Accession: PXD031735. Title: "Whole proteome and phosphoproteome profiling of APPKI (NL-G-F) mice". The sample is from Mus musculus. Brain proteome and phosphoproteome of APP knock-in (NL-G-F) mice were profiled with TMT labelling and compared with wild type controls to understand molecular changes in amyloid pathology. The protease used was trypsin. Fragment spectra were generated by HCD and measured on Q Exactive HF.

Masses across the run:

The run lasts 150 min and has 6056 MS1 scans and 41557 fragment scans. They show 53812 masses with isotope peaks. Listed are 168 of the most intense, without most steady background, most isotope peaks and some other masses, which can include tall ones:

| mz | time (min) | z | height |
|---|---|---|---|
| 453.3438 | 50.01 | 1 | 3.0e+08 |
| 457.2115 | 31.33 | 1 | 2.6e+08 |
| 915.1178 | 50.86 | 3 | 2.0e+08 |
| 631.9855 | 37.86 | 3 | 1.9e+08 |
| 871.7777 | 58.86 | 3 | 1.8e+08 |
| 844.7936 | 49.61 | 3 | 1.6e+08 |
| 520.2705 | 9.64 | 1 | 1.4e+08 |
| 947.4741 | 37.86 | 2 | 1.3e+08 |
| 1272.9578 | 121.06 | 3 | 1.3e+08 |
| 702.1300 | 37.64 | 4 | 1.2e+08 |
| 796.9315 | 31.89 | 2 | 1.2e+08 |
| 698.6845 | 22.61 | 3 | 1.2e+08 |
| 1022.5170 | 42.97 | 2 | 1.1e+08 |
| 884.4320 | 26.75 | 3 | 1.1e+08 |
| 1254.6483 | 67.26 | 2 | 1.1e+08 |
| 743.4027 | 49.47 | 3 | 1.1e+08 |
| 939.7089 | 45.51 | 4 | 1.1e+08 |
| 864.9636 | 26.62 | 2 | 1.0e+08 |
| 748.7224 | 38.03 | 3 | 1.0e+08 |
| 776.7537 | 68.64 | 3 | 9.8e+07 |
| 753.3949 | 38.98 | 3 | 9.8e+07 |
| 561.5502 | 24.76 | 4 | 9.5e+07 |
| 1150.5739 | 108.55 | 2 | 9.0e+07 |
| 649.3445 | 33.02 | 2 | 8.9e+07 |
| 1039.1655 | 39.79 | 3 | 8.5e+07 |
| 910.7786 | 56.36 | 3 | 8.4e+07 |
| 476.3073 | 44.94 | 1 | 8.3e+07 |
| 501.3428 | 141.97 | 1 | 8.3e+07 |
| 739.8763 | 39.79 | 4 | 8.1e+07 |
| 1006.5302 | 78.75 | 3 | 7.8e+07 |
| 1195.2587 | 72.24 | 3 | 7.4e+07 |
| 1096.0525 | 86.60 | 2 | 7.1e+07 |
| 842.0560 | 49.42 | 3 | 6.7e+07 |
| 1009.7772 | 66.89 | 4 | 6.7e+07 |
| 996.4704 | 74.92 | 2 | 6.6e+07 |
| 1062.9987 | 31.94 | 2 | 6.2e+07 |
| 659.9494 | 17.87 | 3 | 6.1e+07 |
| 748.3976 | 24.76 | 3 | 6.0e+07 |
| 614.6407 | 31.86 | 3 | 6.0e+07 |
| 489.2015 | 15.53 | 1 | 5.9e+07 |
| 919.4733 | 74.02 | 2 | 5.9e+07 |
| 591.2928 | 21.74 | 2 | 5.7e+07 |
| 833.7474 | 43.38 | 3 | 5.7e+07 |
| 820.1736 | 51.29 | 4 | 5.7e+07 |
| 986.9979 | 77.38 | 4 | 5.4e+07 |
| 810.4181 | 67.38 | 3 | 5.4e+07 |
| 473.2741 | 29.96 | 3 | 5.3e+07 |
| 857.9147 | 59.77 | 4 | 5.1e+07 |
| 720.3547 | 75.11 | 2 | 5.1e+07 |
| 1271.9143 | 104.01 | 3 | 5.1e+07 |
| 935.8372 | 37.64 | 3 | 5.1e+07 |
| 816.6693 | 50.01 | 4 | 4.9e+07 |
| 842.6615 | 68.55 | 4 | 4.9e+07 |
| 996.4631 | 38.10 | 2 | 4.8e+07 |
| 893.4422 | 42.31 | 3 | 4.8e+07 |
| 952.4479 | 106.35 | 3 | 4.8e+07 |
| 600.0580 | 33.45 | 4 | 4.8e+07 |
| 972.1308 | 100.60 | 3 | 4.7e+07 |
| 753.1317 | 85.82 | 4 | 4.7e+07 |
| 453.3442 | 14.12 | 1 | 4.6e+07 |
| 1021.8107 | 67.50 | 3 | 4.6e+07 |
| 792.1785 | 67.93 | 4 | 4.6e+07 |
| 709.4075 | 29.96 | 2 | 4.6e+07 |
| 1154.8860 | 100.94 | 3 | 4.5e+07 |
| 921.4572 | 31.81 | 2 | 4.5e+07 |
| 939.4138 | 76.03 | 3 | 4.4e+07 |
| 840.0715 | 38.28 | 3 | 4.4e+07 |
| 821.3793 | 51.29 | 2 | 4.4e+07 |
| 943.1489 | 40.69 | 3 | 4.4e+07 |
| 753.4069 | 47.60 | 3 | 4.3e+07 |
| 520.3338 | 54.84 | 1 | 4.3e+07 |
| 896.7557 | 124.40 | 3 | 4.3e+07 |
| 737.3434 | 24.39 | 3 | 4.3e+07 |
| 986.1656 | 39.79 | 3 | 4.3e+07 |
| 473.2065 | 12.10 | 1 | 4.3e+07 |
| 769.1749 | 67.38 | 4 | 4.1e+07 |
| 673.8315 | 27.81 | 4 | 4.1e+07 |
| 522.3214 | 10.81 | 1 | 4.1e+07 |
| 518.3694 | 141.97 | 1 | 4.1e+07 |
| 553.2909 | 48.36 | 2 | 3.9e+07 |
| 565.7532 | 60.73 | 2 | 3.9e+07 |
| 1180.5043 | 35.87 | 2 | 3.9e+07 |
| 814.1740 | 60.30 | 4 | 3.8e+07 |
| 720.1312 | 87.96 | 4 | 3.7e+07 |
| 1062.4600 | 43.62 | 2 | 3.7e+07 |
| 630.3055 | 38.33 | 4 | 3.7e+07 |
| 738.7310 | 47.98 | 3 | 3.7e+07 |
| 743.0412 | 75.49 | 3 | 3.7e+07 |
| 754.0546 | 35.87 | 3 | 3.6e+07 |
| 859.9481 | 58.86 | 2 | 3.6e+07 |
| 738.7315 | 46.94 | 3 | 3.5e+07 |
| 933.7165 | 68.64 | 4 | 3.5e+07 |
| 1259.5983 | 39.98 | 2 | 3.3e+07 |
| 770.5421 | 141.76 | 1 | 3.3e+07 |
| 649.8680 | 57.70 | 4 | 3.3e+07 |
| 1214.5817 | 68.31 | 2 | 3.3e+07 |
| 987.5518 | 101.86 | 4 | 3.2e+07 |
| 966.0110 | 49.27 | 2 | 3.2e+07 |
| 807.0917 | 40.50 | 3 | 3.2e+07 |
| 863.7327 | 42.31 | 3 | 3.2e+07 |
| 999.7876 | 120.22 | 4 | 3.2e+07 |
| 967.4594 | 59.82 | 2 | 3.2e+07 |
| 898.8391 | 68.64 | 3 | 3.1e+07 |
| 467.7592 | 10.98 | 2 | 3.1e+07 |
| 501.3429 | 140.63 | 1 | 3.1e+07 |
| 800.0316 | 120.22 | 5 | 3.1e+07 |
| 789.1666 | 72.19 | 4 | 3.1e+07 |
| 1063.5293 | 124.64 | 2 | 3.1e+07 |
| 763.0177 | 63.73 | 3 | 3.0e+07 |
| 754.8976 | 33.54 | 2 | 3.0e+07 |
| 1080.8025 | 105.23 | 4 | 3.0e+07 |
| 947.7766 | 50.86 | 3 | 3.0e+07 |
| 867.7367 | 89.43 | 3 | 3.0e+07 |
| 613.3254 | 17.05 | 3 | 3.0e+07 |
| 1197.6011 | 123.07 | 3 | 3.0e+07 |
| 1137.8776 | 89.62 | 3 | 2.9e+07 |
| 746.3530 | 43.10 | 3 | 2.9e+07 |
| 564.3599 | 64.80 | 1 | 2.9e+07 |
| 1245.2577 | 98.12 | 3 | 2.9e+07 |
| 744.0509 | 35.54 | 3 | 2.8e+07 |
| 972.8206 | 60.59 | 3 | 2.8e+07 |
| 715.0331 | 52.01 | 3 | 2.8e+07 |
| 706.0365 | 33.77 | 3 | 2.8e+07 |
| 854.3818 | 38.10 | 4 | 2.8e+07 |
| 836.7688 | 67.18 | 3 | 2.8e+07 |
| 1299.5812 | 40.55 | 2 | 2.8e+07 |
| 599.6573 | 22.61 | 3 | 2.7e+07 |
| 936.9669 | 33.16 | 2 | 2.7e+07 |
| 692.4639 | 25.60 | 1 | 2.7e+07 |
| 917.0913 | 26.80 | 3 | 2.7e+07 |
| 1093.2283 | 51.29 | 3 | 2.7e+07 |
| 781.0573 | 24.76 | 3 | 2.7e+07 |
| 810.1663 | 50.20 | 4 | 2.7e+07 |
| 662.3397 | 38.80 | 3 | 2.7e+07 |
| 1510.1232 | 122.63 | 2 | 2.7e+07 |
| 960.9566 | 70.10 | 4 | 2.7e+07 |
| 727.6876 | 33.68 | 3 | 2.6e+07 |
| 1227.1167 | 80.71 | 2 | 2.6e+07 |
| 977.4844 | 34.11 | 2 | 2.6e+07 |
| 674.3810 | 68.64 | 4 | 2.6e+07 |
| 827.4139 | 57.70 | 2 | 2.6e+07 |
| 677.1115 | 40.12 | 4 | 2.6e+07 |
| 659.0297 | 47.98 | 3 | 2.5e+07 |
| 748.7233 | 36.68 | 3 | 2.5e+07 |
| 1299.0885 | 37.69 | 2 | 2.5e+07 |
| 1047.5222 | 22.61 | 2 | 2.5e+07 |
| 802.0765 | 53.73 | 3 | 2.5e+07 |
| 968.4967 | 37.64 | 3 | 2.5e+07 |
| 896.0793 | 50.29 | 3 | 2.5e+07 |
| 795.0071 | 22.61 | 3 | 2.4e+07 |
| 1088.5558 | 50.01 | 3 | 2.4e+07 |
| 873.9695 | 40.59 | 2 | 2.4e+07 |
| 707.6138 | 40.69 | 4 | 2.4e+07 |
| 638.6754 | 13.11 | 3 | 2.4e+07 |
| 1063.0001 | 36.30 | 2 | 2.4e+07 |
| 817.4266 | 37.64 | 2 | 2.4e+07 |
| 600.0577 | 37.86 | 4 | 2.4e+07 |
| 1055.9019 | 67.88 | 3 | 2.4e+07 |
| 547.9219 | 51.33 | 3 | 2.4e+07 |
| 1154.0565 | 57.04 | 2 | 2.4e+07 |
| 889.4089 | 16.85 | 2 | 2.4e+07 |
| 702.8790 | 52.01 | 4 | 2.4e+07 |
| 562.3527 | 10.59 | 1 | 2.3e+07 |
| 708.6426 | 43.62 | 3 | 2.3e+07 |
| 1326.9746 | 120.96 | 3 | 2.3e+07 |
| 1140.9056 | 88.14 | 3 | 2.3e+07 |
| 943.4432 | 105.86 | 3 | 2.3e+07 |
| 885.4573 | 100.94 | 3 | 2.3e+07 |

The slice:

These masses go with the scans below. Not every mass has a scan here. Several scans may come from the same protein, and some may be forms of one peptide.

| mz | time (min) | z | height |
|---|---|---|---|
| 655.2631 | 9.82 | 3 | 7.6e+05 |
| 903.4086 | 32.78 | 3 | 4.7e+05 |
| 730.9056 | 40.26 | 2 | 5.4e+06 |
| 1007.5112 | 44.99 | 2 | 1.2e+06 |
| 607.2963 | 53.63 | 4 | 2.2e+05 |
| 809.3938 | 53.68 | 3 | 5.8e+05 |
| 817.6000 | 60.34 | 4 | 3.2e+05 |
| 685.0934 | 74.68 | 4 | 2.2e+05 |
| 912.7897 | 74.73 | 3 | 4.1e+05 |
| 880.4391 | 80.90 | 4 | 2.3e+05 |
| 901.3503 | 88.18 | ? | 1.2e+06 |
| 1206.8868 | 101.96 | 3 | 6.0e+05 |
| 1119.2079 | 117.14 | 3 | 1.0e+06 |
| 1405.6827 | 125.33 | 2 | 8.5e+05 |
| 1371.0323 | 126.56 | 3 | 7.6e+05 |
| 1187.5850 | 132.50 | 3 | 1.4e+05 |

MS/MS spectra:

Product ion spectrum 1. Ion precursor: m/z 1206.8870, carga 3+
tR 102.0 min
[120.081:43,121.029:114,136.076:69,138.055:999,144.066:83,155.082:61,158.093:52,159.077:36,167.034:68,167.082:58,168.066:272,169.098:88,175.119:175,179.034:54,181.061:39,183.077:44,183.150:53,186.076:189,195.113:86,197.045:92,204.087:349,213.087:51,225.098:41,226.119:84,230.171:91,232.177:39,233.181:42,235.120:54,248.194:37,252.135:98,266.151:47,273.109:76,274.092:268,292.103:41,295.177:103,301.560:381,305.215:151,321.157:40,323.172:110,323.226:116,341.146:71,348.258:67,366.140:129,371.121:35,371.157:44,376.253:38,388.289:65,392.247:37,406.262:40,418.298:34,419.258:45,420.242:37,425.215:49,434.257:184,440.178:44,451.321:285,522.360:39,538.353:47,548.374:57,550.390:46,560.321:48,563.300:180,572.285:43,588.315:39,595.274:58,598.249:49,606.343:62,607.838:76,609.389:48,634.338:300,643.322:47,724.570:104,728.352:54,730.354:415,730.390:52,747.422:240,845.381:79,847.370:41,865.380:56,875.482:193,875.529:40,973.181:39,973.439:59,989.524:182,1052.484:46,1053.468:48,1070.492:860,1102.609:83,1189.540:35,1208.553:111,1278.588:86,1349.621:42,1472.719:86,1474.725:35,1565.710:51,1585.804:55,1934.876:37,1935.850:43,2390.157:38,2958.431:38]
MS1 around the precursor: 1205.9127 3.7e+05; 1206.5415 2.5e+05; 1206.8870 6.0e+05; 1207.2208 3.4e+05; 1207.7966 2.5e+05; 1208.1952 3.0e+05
Assigned peaks: y1 +R = 175.119, y3 +SY = 425.215, y4 +F = 572.285, y5 +A = 643.322, y6 +S = 730.354, y7 +D = 845.381, y8 +Q = 973.439, y9 +P = 1070.492, y11 +AH = 1278.588, y12 +A = 1349.621, y18 = 1934.876, b1 +[+304.2071]-E = 434.257, b2 +E = 563.300, b3 +A = 634.338, b4 +L = 747.422, b5 +Q = 875.482, b6 +N = 989.524, b7 +I = 1102.609, y1-NH3 = 158.093, y2-NH3 = 321.157, y9-H2O = 1052.484, y9-NH3 = 1053.468, y10-H2O = 1189.540, y10-H2O²⁺ = 595.274, b11-H3PO4 = 1472.719, b12-H3PO4 = 1585.804, a1 = 406.262, a3 = 606.343, internal-PQD = 341.146, internal-PDSA = 371.157, imm(F) = 120.081, imm(Y) = 136.076, cleaved tag = 305.215
Candidate: [+304.2071]-EEALQNIS[+79.9663]ADDLPDSASQAAHPQDSAFSYR selected as M+1 (75%); alternatively [+304.2071]-EEALQNIS[+79.9663]ADDLPDSASQ[+0.9840]AAHPQDSAFSYR (25%)

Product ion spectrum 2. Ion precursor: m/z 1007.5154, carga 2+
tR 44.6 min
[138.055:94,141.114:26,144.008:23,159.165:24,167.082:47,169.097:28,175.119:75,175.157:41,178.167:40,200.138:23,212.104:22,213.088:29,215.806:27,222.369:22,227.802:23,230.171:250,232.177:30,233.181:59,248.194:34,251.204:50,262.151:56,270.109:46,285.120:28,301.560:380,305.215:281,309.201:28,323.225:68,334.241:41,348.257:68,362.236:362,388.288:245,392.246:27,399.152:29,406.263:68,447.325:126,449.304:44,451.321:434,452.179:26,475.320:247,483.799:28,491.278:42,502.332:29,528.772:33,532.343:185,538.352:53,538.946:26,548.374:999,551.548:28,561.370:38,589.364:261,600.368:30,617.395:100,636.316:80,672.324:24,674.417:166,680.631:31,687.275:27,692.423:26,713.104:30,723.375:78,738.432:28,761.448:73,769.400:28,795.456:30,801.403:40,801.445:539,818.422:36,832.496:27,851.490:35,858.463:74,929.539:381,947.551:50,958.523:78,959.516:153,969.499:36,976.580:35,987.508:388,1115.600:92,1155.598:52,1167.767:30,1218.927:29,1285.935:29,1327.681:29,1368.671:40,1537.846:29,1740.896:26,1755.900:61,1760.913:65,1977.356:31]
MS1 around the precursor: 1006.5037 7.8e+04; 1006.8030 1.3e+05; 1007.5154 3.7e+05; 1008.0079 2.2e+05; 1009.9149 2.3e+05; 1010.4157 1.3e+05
Assigned peaks: y1 +K[+304.2071] = 451.321, y2 +P = 548.374, b1 +[+304.2071]-G = 362.236, b2 +L = 475.320, b3 +G = 532.343, b4 +G = 589.364, b6 +PD = 801.445, b7 +G = 858.463, b8 +E = 987.508, b10 +PA = 1155.598, y3-H3PO4 = 617.395, y4-H3PO4 = 674.417, y5-H3PO4 = 761.448, y7-H3PO4 = 929.539, y9-H3PO4 = 1115.600, y11-H3PO4 = 1327.681, b8-H2O = 969.499, b13-H3PO4 = 1368.671, a1 = 334.241, a2 = 447.325, a4 = 561.370, a8 = 959.516, p-H3PO4²⁺ = 958.523, internal-PA = 169.097, internal-GGP = 212.104, internal-PD = 213.088, internal-GPD = 270.109, internal-PDGE = 399.152, cleaved tag = 305.215
Candidate: [+304.2071]-GLGGPDGEPASGS[+79.9663]PK[+304.2071] (95%)

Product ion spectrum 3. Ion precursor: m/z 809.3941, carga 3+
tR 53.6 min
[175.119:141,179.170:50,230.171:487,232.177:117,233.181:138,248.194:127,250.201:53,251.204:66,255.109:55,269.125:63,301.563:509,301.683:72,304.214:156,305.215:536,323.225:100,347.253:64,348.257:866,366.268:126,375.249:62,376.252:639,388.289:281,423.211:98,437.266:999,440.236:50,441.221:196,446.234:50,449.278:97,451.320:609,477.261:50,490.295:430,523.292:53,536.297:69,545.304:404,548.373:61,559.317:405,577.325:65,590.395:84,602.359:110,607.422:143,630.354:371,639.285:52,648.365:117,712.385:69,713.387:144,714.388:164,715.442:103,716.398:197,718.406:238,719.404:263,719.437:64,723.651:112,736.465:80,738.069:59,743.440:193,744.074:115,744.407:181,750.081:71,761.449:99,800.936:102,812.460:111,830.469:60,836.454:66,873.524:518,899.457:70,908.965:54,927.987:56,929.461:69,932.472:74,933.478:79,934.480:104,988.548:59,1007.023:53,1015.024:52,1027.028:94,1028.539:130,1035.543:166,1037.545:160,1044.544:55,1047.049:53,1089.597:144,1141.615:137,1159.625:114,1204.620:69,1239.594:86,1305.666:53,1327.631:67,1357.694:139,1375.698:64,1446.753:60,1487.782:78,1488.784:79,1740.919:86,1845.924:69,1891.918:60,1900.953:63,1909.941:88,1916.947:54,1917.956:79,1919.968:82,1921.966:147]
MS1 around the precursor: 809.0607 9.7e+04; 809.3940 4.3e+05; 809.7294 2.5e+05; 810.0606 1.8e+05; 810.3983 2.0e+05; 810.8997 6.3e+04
Assigned peaks: y1 +K[+304.2071] = 451.320, y2 +R = 607.422, y2²⁺ = 304.214, y3 +E = 736.465, y4 +H = 873.524, y4²⁺ = 437.266, y5 +D = 988.548, y6 +T = 1089.597, y6²⁺ = 545.304, y7 +D = 1204.620, b1 +[+304.2071]-A = 376.252, b2 +N = 490.295, y2-NH3 = 590.395, y3-NH3 = 719.437, y6-H2O²⁺ = 536.297, y10-H3PO4 = 1487.782, y11-H3PO4²⁺ = 800.936, y12-H3PO4²⁺ = 836.454, b3-H3PO4 = 559.317, b3-H2O = 639.285, b4-H3PO4 = 630.354, b5-H3PO4 = 743.440, b6-H3PO4 = 830.469, b9-H3PO4 = 1239.594, a1 = 348.257, internal-HER = 423.211, cleaved tag = 305.215, y10-H3PO4 M+1 = 1488.784
Candidate: [+304.2071]-ANS[+79.9663]ALSLT[+79.9663]DTDHERK[+304.2071] (60%); alternatively [+304.2071]-ANS[+79.9663]ALS[+79.9663]LTDTDHERK[+304.2071] (35%)

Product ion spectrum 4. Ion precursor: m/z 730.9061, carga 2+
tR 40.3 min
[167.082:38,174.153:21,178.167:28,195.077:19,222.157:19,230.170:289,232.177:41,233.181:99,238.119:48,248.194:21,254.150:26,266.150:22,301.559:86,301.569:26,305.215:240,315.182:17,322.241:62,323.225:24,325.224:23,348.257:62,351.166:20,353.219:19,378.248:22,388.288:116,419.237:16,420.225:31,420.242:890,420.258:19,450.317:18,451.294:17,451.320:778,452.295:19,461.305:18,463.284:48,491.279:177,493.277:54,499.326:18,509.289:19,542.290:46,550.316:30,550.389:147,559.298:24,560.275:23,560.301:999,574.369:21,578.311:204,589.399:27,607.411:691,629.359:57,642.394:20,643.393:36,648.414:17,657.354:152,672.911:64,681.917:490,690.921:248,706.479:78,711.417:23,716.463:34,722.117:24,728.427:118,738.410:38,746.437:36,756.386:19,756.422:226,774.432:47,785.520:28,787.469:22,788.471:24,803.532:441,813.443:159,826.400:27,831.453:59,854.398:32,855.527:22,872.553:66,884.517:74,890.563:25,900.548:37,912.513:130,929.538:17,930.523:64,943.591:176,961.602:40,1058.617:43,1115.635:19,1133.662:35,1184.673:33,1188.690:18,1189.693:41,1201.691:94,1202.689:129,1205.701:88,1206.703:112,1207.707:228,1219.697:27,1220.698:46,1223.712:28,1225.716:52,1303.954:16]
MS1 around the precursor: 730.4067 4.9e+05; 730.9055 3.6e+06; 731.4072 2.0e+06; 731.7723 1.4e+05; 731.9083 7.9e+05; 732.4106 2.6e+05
Assigned peaks: y1 +K[+304.2071] = 451.320, y2 +V = 550.389, y3 +G = 607.411, y4 +V = 706.479, y5 +P = 803.532, b1 +[+304.2071]-D = 420.242, b2 +A = 491.279, b5 +S[+79.9663]PV = 854.398, y3-H2O = 589.399, y6-H3PO4 = 872.553, y7-H3PO4 = 943.591, b3-H3PO4 = 560.301, b4-H3PO4 = 657.354, b5-H3PO4 = 756.422, b6-H3PO4 = 813.443, b7-H3PO4 = 912.513, a2 = 463.284, a5 = 826.400, p-H3PO4²⁺ = 681.917, internal-PVG = 254.150, internal-PVGV = 353.219, cleaved tag = 305.215
Candidate: [+304.2071]-DAS[+79.9663]PVGVK[+304.2071] (99%)

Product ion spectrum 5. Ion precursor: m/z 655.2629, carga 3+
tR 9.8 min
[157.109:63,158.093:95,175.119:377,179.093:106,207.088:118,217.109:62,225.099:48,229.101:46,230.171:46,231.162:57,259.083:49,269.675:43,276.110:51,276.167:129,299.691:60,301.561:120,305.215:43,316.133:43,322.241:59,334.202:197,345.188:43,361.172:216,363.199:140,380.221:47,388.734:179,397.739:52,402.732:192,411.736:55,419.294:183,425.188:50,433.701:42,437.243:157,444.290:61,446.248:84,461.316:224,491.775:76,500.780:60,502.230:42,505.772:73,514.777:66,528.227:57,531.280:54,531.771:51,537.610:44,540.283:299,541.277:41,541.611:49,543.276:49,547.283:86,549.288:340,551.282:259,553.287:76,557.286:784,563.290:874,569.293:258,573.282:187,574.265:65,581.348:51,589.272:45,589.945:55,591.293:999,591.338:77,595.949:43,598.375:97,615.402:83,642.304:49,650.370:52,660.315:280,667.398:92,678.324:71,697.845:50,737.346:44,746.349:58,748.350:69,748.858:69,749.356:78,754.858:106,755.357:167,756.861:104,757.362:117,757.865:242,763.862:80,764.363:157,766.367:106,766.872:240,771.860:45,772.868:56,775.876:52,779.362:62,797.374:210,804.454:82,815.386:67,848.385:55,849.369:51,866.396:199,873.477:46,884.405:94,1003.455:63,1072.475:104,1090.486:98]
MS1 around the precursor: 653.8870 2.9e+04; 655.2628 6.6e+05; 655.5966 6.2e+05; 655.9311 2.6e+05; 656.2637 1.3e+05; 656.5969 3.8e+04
Assigned peaks: none made
Candidate: unassigned

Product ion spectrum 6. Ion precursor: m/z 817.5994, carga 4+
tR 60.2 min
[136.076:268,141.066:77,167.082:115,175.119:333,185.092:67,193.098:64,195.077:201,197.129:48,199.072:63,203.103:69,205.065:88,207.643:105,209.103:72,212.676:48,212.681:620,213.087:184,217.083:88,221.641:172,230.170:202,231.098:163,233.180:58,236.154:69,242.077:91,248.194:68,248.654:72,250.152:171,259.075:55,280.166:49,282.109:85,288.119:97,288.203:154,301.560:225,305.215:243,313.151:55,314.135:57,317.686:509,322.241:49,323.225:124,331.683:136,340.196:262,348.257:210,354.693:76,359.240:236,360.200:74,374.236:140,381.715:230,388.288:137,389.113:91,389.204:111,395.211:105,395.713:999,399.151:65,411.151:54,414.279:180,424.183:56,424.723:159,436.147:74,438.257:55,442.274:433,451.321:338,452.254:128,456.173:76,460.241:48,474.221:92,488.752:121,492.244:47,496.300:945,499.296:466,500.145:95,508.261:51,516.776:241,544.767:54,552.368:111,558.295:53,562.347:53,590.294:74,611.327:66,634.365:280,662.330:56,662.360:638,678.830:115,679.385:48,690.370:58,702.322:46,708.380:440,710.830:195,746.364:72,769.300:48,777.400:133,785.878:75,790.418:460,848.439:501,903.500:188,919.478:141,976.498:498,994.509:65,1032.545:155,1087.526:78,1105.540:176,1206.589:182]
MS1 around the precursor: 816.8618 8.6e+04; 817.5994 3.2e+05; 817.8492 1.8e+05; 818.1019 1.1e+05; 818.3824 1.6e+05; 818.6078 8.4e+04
Assigned peaks: y1 +R = 175.119, y2 +L = 288.203, y3 +A = 359.240, y4 +H = 496.300, y4²⁺ = 248.654, y5 +D = 611.327, y6 +P = 708.380, y6²⁺ = 354.693, b1 +[+304.2071]-H = 442.274, b1²⁺ = 221.641, b2 +G = 499.296, b2²⁺ = 250.152, b3 +Y = 662.360, b3²⁺ = 331.683, b4 +Q = 790.418, b4²⁺ = 395.713, b5 +L = 903.500, b5²⁺ = 452.254, b6 +E = 1032.545, b6²⁺ = 516.776, b7²⁺ +M[+15.9949] = 590.294, y6-H2O = 690.370, y7-H3PO4 = 777.400, y7-H3PO4²⁺ = 389.204, y8-H3PO4 = 848.439, y8-H3PO4²⁺ = 424.723, y9-H3PO4 = 919.478, y9-H3PO4²⁺ = 460.241, y10-H3PO4 = 976.498, y10-H3PO4²⁺ = 488.752, y11-H3PO4 = 1105.540, y12-H3PO4 = 1206.589, b6-NH3²⁺ = 508.261, b10-H3PO4²⁺ = 710.830, a1 = 414.279, a3 = 634.365, internal-PD-CO = 185.092, internal-DT-H2O = 199.072, internal-TE-CO = 203.103, internal-M[+15.9949]G = 205.065, internal-HA = 209.103, internal-PD = 213.087, internal-DT = 217.083, internal-TE = 231.098, internal-TEG = 288.119, imm(Y) = 136.076, cleaved tag = 305.215
Candidate: [+304.2071]-HGYQLEM[+15.9949]GS[+79.9663]DVDTETEGAAS[+79.9663]PDHALR selected as M+1 (90%); alternatively [+304.2071]-HGYQLEM[+15.9949]GSDVDT[+79.9663]ETEGAAS[+79.9663]PDHALR selected as M+1 (5%)

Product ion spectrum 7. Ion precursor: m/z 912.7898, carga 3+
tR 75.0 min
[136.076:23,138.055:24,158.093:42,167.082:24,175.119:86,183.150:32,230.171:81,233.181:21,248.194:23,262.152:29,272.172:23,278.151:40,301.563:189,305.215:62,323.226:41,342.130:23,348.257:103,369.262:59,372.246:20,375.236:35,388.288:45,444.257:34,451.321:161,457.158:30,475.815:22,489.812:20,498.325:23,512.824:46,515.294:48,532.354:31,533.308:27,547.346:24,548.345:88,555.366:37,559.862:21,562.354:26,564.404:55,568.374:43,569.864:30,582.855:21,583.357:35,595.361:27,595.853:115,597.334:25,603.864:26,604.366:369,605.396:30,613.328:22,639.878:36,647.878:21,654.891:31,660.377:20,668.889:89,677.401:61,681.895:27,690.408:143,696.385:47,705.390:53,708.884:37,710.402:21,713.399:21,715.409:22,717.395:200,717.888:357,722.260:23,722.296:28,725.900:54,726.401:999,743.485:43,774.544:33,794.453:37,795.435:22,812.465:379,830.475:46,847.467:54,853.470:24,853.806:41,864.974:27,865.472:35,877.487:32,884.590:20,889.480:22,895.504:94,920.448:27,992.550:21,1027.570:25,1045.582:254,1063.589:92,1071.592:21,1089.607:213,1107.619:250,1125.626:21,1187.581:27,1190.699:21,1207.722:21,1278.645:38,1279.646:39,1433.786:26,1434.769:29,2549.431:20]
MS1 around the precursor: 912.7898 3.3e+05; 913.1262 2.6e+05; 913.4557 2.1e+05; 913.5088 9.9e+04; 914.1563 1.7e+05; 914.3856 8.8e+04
Assigned peaks: y1 +R = 175.119, y2 +S = 262.152, y3 +L = 375.236, b2 +[+304.2071]-AR = 532.354, b6²⁺ = 498.325, b8 +PD = 1207.722, b8²⁺ = 604.366, b9²⁺ +E = 668.889, b10²⁺ +D = 726.401, y1-NH3 = 158.093, y4-H3PO4 = 444.257, y5-H3PO4 = 515.294, y7-H3PO4 = 715.409, y8-H3PO4 = 812.465, y11-H3PO4 = 1187.581, b6-NH3²⁺ = 489.812, b8-NH3 = 1190.699, b8-H2O²⁺ = 595.361, b8-NH3²⁺ = 595.853, b9-NH3²⁺ = 660.377, b10-H2O = 1433.786, b10-NH3 = 1434.769, b10-H2O²⁺ = 717.395, b10-NH3²⁺ = 717.888, b13-H3PO4²⁺ = 864.974, a1 = 348.257, internal-PDE = 342.130, internal-PDED = 457.158, cleaved tag = 305.215, b13-H3PO4²⁺ M+1 = 865.472
Candidate: [+304.2071]-ARPRPLPDEDPPT[+79.9663]PSIAS[+79.9663]LSR (60%); alternatively [+304.2071]-ARPRPLPDEDPPT[+79.9663]PS[+79.9663]IASLSR (40%)

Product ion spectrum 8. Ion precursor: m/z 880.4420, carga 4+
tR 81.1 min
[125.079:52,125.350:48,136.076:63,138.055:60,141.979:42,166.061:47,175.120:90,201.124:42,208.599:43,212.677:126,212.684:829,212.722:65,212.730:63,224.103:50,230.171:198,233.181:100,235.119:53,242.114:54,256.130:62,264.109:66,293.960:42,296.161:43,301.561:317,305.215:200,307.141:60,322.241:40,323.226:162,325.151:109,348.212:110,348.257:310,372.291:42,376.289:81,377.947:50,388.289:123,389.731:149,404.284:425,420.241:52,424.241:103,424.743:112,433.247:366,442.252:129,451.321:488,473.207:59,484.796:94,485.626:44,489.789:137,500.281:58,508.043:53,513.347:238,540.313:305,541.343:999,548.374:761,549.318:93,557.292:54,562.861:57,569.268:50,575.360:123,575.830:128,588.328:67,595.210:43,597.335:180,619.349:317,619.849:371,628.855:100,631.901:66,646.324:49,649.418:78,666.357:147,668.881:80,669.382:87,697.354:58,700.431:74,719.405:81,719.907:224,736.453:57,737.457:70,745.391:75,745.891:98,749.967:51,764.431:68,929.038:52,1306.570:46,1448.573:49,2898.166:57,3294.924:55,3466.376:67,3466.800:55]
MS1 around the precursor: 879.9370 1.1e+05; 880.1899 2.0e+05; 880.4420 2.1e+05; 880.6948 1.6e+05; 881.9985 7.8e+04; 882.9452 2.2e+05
Assigned peaks: y1 +K[+304.2071] = 451.321, y2 +P = 548.374, y3 +T = 649.418, y4 +S = 736.453, y9²⁺ = 646.324, b1 +[+304.2071]-V = 404.284, b2 +H = 541.343, b4²⁺ +PG = 348.212, y7-H3PO4²⁺ = 500.281, y9-H3PO4²⁺ = 597.335, b5-H3PO4²⁺ = 389.731, b6-H3PO4²⁺ = 433.247, b7-H3PO4²⁺ = 489.789, b8-H3PO4²⁺ = 540.313, b9-H3PO4²⁺ = 575.830, b10-H3PO4²⁺ = 619.349, b11-H3PO4²⁺ = 668.881, b12-H3PO4²⁺ = 719.405, a1 = 376.289, a2 = 513.347, internal-SI = 201.124, internal-HP = 235.119, cleaved tag = 305.215, b10-H3PO4²⁺ M+1 = 619.849, b11-H3PO4²⁺ M+1 = 669.382, b12-H3PO4²⁺ M+1 = 719.907, y4 M+1 = 737.457
Candidate: [+304.2071]-VHPGT[+79.9663]SITASVTASSLASSSPPS[+79.9663]GHSTPK[+304.2071] selected as M+2 (85%); alternatively [+304.2071]-VHPGTS[+79.9663]ITASVTASSLASSSPPS[+79.9663]GHSTPK[+304.2071] selected as M+2 (10%)

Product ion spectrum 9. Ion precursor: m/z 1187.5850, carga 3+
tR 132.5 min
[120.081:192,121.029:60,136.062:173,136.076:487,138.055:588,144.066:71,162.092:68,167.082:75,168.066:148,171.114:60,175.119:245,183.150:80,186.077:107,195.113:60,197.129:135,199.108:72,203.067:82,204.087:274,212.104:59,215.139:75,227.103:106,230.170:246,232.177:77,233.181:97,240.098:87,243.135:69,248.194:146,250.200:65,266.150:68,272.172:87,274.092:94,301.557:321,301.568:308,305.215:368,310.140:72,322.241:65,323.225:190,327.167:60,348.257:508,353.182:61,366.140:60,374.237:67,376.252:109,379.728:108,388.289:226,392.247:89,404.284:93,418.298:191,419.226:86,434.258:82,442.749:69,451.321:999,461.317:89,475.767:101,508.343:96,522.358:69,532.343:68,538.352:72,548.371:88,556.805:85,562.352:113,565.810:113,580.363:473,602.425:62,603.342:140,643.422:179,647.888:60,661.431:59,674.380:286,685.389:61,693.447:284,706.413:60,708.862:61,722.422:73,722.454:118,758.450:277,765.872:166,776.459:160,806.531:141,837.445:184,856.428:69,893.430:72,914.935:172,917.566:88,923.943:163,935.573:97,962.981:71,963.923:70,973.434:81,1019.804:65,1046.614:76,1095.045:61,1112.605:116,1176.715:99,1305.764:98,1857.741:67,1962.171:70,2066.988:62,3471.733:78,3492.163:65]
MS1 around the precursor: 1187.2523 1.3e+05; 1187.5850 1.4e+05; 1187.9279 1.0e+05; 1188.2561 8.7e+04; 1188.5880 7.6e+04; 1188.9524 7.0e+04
Assigned peaks: y1 +K[+304.2071] = 451.321, y2 +E = 580.363, y3 +L = 693.447, y4 +L = 806.531, y5 +E = 935.573, y7 +LQ = 1176.715, y8 +E = 1305.764, b1 +[+304.2071]-R = 461.317, b3 +LS = 661.431, b4 +N[+0.9840] = 776.459, y2-H2O = 562.352, y5-H2O = 917.566, y6-NH3 = 1046.614, b3-H2O = 643.422, b4-H2O = 758.450, b4-H2O²⁺ = 379.728, b8-H3PO4²⁺ = 565.810, cleaved tag = 305.215
Candidate: [+304.2071]-RLSN[+0.9840]GS[+79.9663]IDSTDDT[+79.9663]SQIVELQELLEK[+304.2071] selected as M+1 (90%)

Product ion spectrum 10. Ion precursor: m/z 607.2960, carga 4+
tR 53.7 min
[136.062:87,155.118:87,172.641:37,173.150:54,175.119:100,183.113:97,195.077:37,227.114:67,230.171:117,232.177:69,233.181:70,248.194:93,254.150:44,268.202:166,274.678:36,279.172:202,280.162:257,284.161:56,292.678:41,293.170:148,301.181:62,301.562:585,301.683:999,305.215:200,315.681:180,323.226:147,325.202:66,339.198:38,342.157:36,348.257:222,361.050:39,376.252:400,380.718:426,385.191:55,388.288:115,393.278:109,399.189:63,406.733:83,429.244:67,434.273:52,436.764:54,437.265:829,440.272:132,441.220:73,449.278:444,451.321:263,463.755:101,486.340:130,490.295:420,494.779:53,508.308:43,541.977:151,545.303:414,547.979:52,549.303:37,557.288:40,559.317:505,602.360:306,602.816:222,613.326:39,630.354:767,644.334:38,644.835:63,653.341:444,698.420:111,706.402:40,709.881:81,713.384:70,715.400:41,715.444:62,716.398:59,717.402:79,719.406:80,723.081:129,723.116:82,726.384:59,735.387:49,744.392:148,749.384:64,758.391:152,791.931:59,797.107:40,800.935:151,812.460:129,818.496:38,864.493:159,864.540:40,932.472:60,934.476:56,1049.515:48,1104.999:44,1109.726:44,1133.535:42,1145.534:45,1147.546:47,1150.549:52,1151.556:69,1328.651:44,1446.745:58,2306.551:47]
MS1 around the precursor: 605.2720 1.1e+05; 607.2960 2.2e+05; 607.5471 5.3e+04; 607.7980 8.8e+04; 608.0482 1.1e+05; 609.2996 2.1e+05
Assigned peaks: y1 +K[+304.2071] = 451.321, y4²⁺ +HER = 437.265, y5²⁺ +D = 494.779, y6²⁺ +T = 545.303, y7²⁺ +D = 602.816, y8²⁺ +T = 653.341, y9²⁺ +L = 709.881, b1 +[+304.2071]-A = 376.252, b2 +N = 490.295, y8-H2O²⁺ = 644.334, y10-H3PO4²⁺ = 744.392, y11-H3PO4²⁺ = 800.935, b3-H3PO4 = 559.317, b4-H3PO4 = 630.354, a1 = 348.257, cleaved tag = 305.215
Candidate: [+304.2071]-ANS[+79.9663]ALS[+79.9663]LTDTDHERK[+304.2071] (98%)

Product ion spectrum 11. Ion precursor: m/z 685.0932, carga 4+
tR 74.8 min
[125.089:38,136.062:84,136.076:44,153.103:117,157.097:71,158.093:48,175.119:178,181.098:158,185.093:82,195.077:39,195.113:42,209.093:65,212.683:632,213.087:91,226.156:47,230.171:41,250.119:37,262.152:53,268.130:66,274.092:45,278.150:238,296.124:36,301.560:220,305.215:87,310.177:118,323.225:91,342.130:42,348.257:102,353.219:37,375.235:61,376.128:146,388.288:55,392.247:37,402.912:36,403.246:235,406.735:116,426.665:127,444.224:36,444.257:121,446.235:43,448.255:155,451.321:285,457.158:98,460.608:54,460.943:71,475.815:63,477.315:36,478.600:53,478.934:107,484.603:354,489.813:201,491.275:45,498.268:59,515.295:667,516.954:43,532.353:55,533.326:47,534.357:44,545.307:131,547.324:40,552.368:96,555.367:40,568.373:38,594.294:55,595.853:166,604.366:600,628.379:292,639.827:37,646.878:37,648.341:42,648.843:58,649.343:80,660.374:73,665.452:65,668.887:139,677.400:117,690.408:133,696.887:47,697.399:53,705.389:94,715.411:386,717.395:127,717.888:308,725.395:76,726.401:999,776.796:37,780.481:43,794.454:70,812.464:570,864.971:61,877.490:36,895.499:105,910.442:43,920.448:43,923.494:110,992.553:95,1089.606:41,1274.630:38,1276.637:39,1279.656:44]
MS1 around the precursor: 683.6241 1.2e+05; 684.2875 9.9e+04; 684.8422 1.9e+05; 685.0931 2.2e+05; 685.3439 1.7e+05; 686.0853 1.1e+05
Assigned peaks: y1 +R = 175.119, y2 +S = 262.152, y3 +L = 375.235, y8 = 910.442, b2 +[+304.2071]-AR = 532.353, b8²⁺ = 604.366, b8³⁺ = 403.246, b9²⁺ +E = 668.887, b10²⁺ +D = 726.401, b10³⁺ = 484.603, b11³⁺ +P = 516.954, y1-NH3 = 158.093, y4-H3PO4 = 444.257, y5-H3PO4 = 515.295, y6-H3PO4 = 628.379, y7-H3PO4 = 715.411, y8-H3PO4 = 812.464, y8-H3PO4²⁺ = 406.735, y11-H3PO4²⁺ = 594.294, b6-NH3²⁺ = 489.813, b8-NH3²⁺ = 595.853, b9-NH3²⁺ = 660.374, b10-H2O²⁺ = 717.395, b10-NH3²⁺ = 717.888, b13-H3PO4²⁺ = 864.971, a1 = 348.257, internal-PS-CO = 157.097, internal-PS = 185.093, internal-PP = 195.113, internal-PD = 213.087, internal-PDE = 342.130, internal-PPT[+79.9663] = 376.128, internal-PDED = 457.158, cleaved tag = 305.215
Candidate: [+304.2071]-ARPRPLPDEDPPT[+79.9663]PSIAS[+79.9663]LSR selected as M+1 (95%)

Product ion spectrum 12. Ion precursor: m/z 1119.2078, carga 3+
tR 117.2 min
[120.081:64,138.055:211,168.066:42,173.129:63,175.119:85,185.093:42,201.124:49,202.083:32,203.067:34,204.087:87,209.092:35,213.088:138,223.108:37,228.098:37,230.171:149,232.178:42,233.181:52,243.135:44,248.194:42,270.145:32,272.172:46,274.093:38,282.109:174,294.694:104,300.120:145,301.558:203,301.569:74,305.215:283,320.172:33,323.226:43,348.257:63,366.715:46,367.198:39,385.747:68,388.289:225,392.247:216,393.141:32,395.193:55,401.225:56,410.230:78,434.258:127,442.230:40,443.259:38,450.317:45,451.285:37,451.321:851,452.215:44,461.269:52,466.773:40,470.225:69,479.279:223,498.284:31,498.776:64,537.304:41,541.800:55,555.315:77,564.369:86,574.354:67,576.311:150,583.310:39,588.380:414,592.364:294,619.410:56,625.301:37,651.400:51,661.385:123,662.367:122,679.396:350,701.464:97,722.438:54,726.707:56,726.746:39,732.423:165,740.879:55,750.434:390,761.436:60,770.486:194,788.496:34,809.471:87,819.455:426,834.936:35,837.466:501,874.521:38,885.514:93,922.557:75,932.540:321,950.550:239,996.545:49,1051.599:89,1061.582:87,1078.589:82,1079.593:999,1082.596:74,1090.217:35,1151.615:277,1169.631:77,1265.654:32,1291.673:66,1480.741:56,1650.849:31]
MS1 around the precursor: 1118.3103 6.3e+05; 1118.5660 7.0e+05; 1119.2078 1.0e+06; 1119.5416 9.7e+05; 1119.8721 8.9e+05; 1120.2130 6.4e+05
Assigned peaks: y1 +K[+304.2071] = 451.321, y2 +H = 588.380, y2²⁺ = 294.694, y3 +L = 701.464, b1 +[+304.2071]-S = 392.247, b2 +S = 479.279, b3 +L = 592.364, b4 +S = 679.396, b5 +A = 750.434, b6 +S = 837.466, b7 +L = 950.550, b8 +E = 1079.593, b10 +PD = 1291.673, y4-H3PO4 = 770.486, y4-H3PO4²⁺ = 385.747, y5-H3PO4 = 885.514, y5-H3PO4²⁺ = 443.259, b2-H2O = 461.269, b3-H2O = 574.354, b4-H2O = 661.385, b5-H2O = 732.423, b6-H2O = 819.455, b7-H2O = 932.540, b8-H2O = 1061.582, a2 = 451.285, a3 = 564.369, a4 = 651.400, a5 = 722.438, a6 = 809.471, a7 = 922.557, a8 = 1051.599, internal-SL-CO = 173.129, internal-PD-CO = 185.093, internal-SL = 201.124, internal-NS = 202.083, internal-DS = 203.067, internal-PD = 213.088, internal-LE = 243.135, internal-PDS-H2O = 282.109, internal-PDS = 300.120, internal-PDSLG = 470.225, internal-PDSLGL = 583.310, cleaved tag = 305.215
Candidate: [+304.2071]-SSLSASLEPDSLGLGSANSS[+79.9663]QDS[+79.9663]LHK[+304.2071] (30%); alternatively [+304.2071]-SSLSASLEPDSLGLGSANS[+79.9663]SQDS[+79.9663]LHK[+304.2071] (25%); alternatively [+304.2071]-SSLSASLEPDSLGLGS[+79.9663]ANSSQDS[+79.9663]LHK[+304.2071] (25%); alternatively [+304.2071]-SSLSASLEPDS[+79.9663]LGLGSANSSQDS[+79.9663]LHK[+304.2071] (15%)

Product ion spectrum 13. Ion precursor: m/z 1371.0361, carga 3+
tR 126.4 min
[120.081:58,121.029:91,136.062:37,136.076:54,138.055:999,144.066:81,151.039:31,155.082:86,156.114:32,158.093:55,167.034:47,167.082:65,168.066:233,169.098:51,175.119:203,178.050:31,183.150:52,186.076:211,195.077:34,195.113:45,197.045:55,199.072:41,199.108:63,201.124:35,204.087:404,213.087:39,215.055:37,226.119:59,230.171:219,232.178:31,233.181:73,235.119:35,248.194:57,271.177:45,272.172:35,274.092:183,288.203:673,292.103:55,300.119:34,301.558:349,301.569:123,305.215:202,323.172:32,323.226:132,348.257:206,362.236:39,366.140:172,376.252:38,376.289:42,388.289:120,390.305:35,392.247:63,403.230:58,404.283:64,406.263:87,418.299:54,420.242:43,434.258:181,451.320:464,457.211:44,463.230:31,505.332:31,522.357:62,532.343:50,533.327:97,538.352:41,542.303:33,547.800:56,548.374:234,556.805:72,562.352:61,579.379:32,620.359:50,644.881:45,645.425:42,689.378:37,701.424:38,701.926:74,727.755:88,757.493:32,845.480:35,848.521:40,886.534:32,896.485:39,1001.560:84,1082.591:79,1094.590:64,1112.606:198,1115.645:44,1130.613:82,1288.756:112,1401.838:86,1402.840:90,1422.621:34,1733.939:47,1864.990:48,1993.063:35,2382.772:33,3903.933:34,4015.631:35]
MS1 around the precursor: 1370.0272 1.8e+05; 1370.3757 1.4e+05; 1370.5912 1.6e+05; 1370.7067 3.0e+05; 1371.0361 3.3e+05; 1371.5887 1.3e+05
Assigned peaks: y1 +R = 175.119, y2 +L = 288.203, y3 +D = 403.230, y8 = 1288.756, y8²⁺ = 644.881, y9 +I = 1401.838, y9²⁺ = 701.424, b1 +[+304.2071]-E = 434.258, b2 +V = 533.327, b3 +S = 620.359, y1-NH3 = 158.093, y2-NH3 = 271.177, b4-H2O = 689.378, b5-H2O = 845.480, b8-H3PO4 = 1130.613, a1 = 406.263, a2 = 505.332, cleaved tag = 305.215, y9²⁺ M+1 = 701.926, y9 M+1 = 1402.840
Candidate: [+304.2071]-EVSSRPST[+79.9663]PGLS[+79.9663]VVSGISATSEDIPNK[+304.2071]IEDLR selected as M+2 (10%); alternatively [+304.2071]-EVSSRPST[+79.9663]PGLSVVS[+79.9663]GISATSEDIPNK[+304.2071]IEDLR selected as M+2 (5%); alternatively [+304.2071]-EVSSRPST[+79.9663]PGLSVVSGISATS[+79.9663]EDIPNK[+304.2071]IEDLR selected as M+2 (5%); alternatively [+304.2071]-EVSSRPST[+79.9663]PGLSVVSGIS[+79.9663]ATSEDIPNK[+304.2071]IEDLR selected as M+2 (5%); alternatively another sequence or form (75%)

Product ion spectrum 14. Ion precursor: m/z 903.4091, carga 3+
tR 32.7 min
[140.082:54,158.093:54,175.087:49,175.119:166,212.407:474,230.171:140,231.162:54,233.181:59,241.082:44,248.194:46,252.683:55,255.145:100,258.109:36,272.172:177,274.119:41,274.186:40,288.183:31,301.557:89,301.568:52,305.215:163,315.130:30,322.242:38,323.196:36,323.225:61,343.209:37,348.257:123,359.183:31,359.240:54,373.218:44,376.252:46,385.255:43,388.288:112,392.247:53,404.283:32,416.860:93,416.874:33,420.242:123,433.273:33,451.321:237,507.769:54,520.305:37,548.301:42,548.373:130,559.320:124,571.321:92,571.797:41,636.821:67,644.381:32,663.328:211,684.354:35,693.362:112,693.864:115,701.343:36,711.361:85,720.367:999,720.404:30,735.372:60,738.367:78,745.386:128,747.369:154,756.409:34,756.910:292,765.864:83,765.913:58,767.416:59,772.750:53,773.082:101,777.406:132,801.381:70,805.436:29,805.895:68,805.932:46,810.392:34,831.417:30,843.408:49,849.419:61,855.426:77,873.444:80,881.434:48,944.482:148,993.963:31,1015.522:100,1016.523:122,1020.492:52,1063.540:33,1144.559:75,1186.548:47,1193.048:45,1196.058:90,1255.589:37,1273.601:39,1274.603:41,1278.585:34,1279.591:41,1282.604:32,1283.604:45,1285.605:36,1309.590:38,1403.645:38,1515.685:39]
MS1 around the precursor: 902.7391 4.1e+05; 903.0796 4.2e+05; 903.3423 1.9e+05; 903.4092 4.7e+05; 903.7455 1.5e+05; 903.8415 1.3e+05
Assigned peaks: y1 +R = 175.119, y2 +P = 272.172, y3 +L = 385.255, y5 +SS = 559.320, y7 +GE = 745.386, y8 +Q = 873.444, y9 +A = 944.482, y10 +A = 1015.522, y11 +E = 1144.559, y12 +E = 1273.601, y14²⁺ +QE = 765.864, b1²⁺ +[+304.2071]-R = 231.162, b2²⁺ +N = 288.183, b4 +S[+79.9663]T = 843.408, y1-NH3 = 158.093, y2-NH3 = 255.145, y8-H2O = 855.426, y12-H2O = 1255.589, b3-H3PO4 = 644.381, b4-H3PO4²⁺ = 373.218, cleaved tag = 305.215, y10 M+1 = 1016.523, y12 M+1 = 1274.603
Candidate: [+304.2071]-RNS[+79.9663]TM[+15.9949]GEQEEEAAQGESSLPR selected as M+2 (50%); alternatively [+304.2071]-RNST[+79.9663]M[+15.9949]GEQEEEAAQGESSLPR selected as M+2 (50%)

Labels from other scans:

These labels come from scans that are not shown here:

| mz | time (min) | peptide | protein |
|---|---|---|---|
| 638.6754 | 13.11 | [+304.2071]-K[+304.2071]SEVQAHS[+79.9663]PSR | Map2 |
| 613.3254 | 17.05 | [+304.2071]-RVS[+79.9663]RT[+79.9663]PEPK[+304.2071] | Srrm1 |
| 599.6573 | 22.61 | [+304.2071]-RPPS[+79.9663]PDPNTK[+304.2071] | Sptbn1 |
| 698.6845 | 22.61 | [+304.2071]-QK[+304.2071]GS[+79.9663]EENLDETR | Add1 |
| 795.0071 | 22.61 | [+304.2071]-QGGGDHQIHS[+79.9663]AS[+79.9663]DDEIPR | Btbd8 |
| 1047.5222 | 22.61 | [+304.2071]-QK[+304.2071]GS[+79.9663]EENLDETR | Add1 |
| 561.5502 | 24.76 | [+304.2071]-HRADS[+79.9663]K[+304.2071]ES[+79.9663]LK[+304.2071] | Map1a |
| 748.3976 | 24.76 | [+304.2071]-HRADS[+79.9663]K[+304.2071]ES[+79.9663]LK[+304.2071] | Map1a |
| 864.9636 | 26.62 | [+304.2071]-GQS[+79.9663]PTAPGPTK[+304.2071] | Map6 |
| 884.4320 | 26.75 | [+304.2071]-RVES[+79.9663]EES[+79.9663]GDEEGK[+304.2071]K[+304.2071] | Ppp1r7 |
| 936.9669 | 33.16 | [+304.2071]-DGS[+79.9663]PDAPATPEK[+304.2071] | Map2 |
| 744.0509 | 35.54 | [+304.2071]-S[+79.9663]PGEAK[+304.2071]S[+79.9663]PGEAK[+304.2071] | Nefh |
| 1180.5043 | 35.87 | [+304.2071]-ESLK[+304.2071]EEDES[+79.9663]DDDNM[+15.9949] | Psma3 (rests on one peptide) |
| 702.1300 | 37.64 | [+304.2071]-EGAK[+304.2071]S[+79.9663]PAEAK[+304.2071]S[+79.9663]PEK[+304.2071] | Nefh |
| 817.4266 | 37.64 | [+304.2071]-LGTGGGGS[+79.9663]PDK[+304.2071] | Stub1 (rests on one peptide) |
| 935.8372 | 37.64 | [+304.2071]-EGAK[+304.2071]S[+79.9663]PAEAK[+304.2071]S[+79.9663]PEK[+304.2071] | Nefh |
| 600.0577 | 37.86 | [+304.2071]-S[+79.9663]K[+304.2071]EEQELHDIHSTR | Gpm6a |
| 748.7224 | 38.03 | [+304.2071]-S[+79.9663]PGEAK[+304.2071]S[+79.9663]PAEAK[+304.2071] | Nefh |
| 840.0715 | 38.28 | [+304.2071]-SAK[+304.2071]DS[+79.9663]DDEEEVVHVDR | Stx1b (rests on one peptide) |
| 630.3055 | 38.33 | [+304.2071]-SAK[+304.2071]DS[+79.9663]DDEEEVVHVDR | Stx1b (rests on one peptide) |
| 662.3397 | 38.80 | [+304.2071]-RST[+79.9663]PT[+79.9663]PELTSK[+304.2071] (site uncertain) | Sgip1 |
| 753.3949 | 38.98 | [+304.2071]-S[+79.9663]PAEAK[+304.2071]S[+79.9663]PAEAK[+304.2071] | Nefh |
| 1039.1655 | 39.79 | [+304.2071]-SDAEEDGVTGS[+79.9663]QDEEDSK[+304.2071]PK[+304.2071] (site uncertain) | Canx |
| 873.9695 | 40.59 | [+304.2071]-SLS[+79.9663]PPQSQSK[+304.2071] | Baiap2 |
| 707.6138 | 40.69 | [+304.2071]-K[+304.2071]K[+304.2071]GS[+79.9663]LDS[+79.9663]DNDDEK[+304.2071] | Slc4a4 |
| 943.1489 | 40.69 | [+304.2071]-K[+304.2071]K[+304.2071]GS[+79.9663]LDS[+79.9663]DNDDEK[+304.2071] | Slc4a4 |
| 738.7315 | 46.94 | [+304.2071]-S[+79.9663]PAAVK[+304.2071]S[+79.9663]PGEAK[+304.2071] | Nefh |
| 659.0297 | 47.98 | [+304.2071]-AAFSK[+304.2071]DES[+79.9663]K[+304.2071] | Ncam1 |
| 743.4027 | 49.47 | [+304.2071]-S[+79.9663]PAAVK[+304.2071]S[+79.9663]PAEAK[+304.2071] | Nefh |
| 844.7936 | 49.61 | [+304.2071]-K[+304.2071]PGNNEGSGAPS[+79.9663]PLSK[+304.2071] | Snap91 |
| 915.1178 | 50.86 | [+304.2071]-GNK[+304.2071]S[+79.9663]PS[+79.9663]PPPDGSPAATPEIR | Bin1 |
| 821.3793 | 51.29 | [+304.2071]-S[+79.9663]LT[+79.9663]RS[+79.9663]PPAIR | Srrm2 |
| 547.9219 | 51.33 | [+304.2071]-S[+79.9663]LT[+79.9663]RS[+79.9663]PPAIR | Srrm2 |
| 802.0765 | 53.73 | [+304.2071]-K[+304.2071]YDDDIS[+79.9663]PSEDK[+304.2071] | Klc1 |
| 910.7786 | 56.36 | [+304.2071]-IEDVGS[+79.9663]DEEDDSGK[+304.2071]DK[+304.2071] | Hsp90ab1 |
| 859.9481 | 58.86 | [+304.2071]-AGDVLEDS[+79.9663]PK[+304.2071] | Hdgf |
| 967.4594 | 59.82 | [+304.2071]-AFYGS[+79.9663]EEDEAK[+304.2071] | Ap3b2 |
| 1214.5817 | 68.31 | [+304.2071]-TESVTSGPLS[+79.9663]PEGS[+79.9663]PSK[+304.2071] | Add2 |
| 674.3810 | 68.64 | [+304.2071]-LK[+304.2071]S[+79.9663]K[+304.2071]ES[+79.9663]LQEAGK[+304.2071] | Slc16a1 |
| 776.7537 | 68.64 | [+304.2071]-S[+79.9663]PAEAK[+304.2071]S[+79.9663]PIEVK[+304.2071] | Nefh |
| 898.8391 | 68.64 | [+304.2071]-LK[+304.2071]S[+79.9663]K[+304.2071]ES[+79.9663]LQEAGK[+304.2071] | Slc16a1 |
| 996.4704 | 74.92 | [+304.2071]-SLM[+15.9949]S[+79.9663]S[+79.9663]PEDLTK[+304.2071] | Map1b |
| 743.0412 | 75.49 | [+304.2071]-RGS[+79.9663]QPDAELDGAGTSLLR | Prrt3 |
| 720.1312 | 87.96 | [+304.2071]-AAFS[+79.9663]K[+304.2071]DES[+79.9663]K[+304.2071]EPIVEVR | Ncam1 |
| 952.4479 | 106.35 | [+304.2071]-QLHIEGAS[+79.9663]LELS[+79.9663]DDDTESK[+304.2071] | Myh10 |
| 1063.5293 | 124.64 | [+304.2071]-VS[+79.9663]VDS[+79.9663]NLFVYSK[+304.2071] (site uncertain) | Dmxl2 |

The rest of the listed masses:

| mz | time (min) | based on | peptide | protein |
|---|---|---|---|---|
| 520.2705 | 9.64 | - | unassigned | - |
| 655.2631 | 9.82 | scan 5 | unassigned | - |
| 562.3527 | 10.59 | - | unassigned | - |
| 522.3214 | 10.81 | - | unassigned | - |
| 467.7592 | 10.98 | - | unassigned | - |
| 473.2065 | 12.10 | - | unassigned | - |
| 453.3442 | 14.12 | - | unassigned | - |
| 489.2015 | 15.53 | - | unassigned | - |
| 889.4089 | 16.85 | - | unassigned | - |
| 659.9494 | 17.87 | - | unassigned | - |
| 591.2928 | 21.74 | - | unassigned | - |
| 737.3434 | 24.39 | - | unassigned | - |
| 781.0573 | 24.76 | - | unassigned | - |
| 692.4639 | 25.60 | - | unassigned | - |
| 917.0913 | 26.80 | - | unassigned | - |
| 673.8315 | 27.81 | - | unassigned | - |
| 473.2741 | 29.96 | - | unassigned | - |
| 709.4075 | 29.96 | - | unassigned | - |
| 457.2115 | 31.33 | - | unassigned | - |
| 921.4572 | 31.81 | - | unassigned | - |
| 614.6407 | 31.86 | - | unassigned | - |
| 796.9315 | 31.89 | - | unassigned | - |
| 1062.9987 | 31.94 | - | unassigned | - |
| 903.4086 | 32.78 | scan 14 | [+304.2071]-RNS[+79.9663]TM[+15.9949]GEQEEEAAQGESSLPR selected as M+2 (site uncertain) | Pcnx3 |
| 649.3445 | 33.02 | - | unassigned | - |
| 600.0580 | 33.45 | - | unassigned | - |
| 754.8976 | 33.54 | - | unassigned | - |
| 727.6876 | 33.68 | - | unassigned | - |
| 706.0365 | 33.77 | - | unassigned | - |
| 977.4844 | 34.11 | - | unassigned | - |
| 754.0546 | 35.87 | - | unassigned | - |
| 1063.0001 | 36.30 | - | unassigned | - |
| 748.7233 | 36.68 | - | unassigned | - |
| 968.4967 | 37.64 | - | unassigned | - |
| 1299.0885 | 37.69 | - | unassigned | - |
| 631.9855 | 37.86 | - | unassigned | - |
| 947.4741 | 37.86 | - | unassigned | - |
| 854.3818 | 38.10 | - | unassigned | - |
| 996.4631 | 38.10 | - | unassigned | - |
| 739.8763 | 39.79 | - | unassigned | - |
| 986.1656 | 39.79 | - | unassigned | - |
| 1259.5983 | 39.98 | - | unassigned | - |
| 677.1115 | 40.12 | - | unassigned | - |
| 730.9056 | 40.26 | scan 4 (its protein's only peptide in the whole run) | [+304.2071]-DAS[+79.9663]PVGVK[+304.2071] | Cacng2 (rests on one peptide) |
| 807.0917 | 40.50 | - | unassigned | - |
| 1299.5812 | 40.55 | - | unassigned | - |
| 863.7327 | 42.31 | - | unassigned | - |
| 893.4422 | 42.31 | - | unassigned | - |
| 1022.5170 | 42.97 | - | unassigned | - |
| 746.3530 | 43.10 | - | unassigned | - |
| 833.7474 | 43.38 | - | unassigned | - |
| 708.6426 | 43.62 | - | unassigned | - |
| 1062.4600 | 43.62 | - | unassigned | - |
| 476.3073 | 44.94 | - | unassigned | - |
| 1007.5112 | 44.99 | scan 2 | [+304.2071]-GLGGPDGEPASGS[+79.9663]PK[+304.2071] | Pcnx3 |
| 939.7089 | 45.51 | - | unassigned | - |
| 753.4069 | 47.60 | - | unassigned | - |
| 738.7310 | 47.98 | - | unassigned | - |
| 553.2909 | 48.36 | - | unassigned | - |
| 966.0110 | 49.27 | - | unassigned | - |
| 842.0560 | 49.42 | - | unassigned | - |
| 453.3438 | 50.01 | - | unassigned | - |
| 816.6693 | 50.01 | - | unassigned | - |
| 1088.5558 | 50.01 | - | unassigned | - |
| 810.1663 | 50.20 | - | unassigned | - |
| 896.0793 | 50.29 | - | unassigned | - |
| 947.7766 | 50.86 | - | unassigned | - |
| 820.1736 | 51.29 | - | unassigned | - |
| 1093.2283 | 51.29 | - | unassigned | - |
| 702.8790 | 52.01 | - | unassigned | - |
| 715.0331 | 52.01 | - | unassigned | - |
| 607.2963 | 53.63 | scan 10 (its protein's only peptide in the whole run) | [+304.2071]-ANS[+79.9663]ALS[+79.9663]LTDTDHERK[+304.2071] | Tenm1 (rests on one peptide) |
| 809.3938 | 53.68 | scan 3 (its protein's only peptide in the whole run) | [+304.2071]-ANS[+79.9663]ALSLT[+79.9663]DTDHERK[+304.2071] (site uncertain) | Tenm1 (rests on one peptide) |
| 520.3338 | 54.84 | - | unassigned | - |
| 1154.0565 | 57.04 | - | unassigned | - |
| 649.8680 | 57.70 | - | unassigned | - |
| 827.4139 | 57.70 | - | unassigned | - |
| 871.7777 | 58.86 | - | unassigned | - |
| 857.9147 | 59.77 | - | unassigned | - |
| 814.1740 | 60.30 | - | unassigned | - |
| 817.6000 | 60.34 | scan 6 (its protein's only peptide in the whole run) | [+304.2071]-HGYQLEM[+15.9949]GS[+79.9663]DVDTETEGAAS[+79.9663]PDHALR selected as M+1 (site uncertain) | Tenm1 (rests on one peptide) |
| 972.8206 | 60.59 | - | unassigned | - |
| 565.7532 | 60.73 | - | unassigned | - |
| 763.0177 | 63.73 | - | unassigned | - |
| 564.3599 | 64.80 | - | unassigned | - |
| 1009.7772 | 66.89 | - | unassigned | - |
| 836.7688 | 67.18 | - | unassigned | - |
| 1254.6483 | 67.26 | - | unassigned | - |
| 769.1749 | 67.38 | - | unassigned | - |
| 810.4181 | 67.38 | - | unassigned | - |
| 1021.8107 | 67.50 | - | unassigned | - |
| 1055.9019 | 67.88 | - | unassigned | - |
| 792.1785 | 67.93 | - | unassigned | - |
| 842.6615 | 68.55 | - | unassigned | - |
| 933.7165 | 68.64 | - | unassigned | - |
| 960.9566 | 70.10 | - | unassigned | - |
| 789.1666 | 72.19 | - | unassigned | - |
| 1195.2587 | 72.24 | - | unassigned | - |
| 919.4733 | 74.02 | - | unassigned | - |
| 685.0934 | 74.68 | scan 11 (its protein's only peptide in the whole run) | [+304.2071]-ARPRPLPDEDPPT[+79.9663]PSIAS[+79.9663]LSR selected as M+1 | Cckbr (rests on one peptide) |
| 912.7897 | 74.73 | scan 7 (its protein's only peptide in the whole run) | [+304.2071]-ARPRPLPDEDPPT[+79.9663]PSIAS[+79.9663]LSR (site uncertain) | Cckbr (rests on one peptide) |
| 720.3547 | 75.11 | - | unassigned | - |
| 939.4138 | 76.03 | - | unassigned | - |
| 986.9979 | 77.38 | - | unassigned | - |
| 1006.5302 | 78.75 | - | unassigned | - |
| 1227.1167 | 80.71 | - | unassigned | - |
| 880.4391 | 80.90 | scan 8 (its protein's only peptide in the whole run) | [+304.2071]-VHPGT[+79.9663]SITASVTASSLASSSPPS[+79.9663]GHSTPK[+304.2071] selected as M+2 (site uncertain) | Ppfia2 (rests on one peptide) |
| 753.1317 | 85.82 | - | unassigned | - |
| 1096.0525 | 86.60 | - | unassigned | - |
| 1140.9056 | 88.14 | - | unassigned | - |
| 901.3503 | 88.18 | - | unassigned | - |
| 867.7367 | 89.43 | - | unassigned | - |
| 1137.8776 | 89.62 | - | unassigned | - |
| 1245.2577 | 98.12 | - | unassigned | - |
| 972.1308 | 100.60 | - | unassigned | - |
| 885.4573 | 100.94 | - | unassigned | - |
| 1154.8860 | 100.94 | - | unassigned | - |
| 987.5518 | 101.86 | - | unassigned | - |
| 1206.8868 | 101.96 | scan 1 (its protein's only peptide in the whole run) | [+304.2071]-EEALQNIS[+79.9663]ADDLPDSASQAAHPQDSAFSYR selected as M+1 (uncertain) | Gapvd1 (rests on one peptide) |
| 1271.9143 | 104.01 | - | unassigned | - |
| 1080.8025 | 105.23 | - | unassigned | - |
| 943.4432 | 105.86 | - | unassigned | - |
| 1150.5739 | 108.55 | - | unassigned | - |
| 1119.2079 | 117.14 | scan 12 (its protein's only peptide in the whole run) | [+304.2071]-SSLSASLEPDSLGLGSANSS[+79.9663]QDS[+79.9663]LHK[+304.2071] (site uncertain) | Ppfia2 (rests on one peptide) |
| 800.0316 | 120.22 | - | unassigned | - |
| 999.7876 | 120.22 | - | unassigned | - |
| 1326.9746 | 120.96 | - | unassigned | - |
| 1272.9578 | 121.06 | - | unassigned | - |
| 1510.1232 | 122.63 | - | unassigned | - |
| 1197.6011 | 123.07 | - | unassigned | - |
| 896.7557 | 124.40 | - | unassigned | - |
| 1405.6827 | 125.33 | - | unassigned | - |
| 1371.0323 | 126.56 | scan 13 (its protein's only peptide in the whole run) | [+304.2071]-EVSSRPST[+79.9663]PGLS[+79.9663]VVSGISATSEDIPNK[+304.2071]IEDLR selected as M+2 (only a guess) | Gapvd1, if the peptide is right (rests on one peptide) |
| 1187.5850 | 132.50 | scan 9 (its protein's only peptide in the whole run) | [+304.2071]-RLSN[+0.9840]GS[+79.9663]IDSTDDT[+79.9663]SQIVELQELLEK[+304.2071] selected as M+1 | Ppfia2 (rests on one peptide) |
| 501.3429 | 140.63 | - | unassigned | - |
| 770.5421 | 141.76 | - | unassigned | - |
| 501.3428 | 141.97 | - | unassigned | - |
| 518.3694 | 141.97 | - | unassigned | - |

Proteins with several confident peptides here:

- Scans 2 and 14: 2 peptides of Pecanex-like protein 3 (Pcnx3, Q8VI59). These scans cover residues 94-114 and 1943-1957 of its 2028 residues.
- Scans 3, 6 and 10: 2 peptides of Teneurin-1 (Tenm1, Q9WTS4). These scans cover residues 97-122 and 140-154 of its 2731 residues.
- Scans 8, 9 and 12: 3 peptides of Liprin-alpha-2 (Ppfia2, Q8BSS9). These scans cover residues 255-279, 698-726 and 798-823 of its 1257 residues.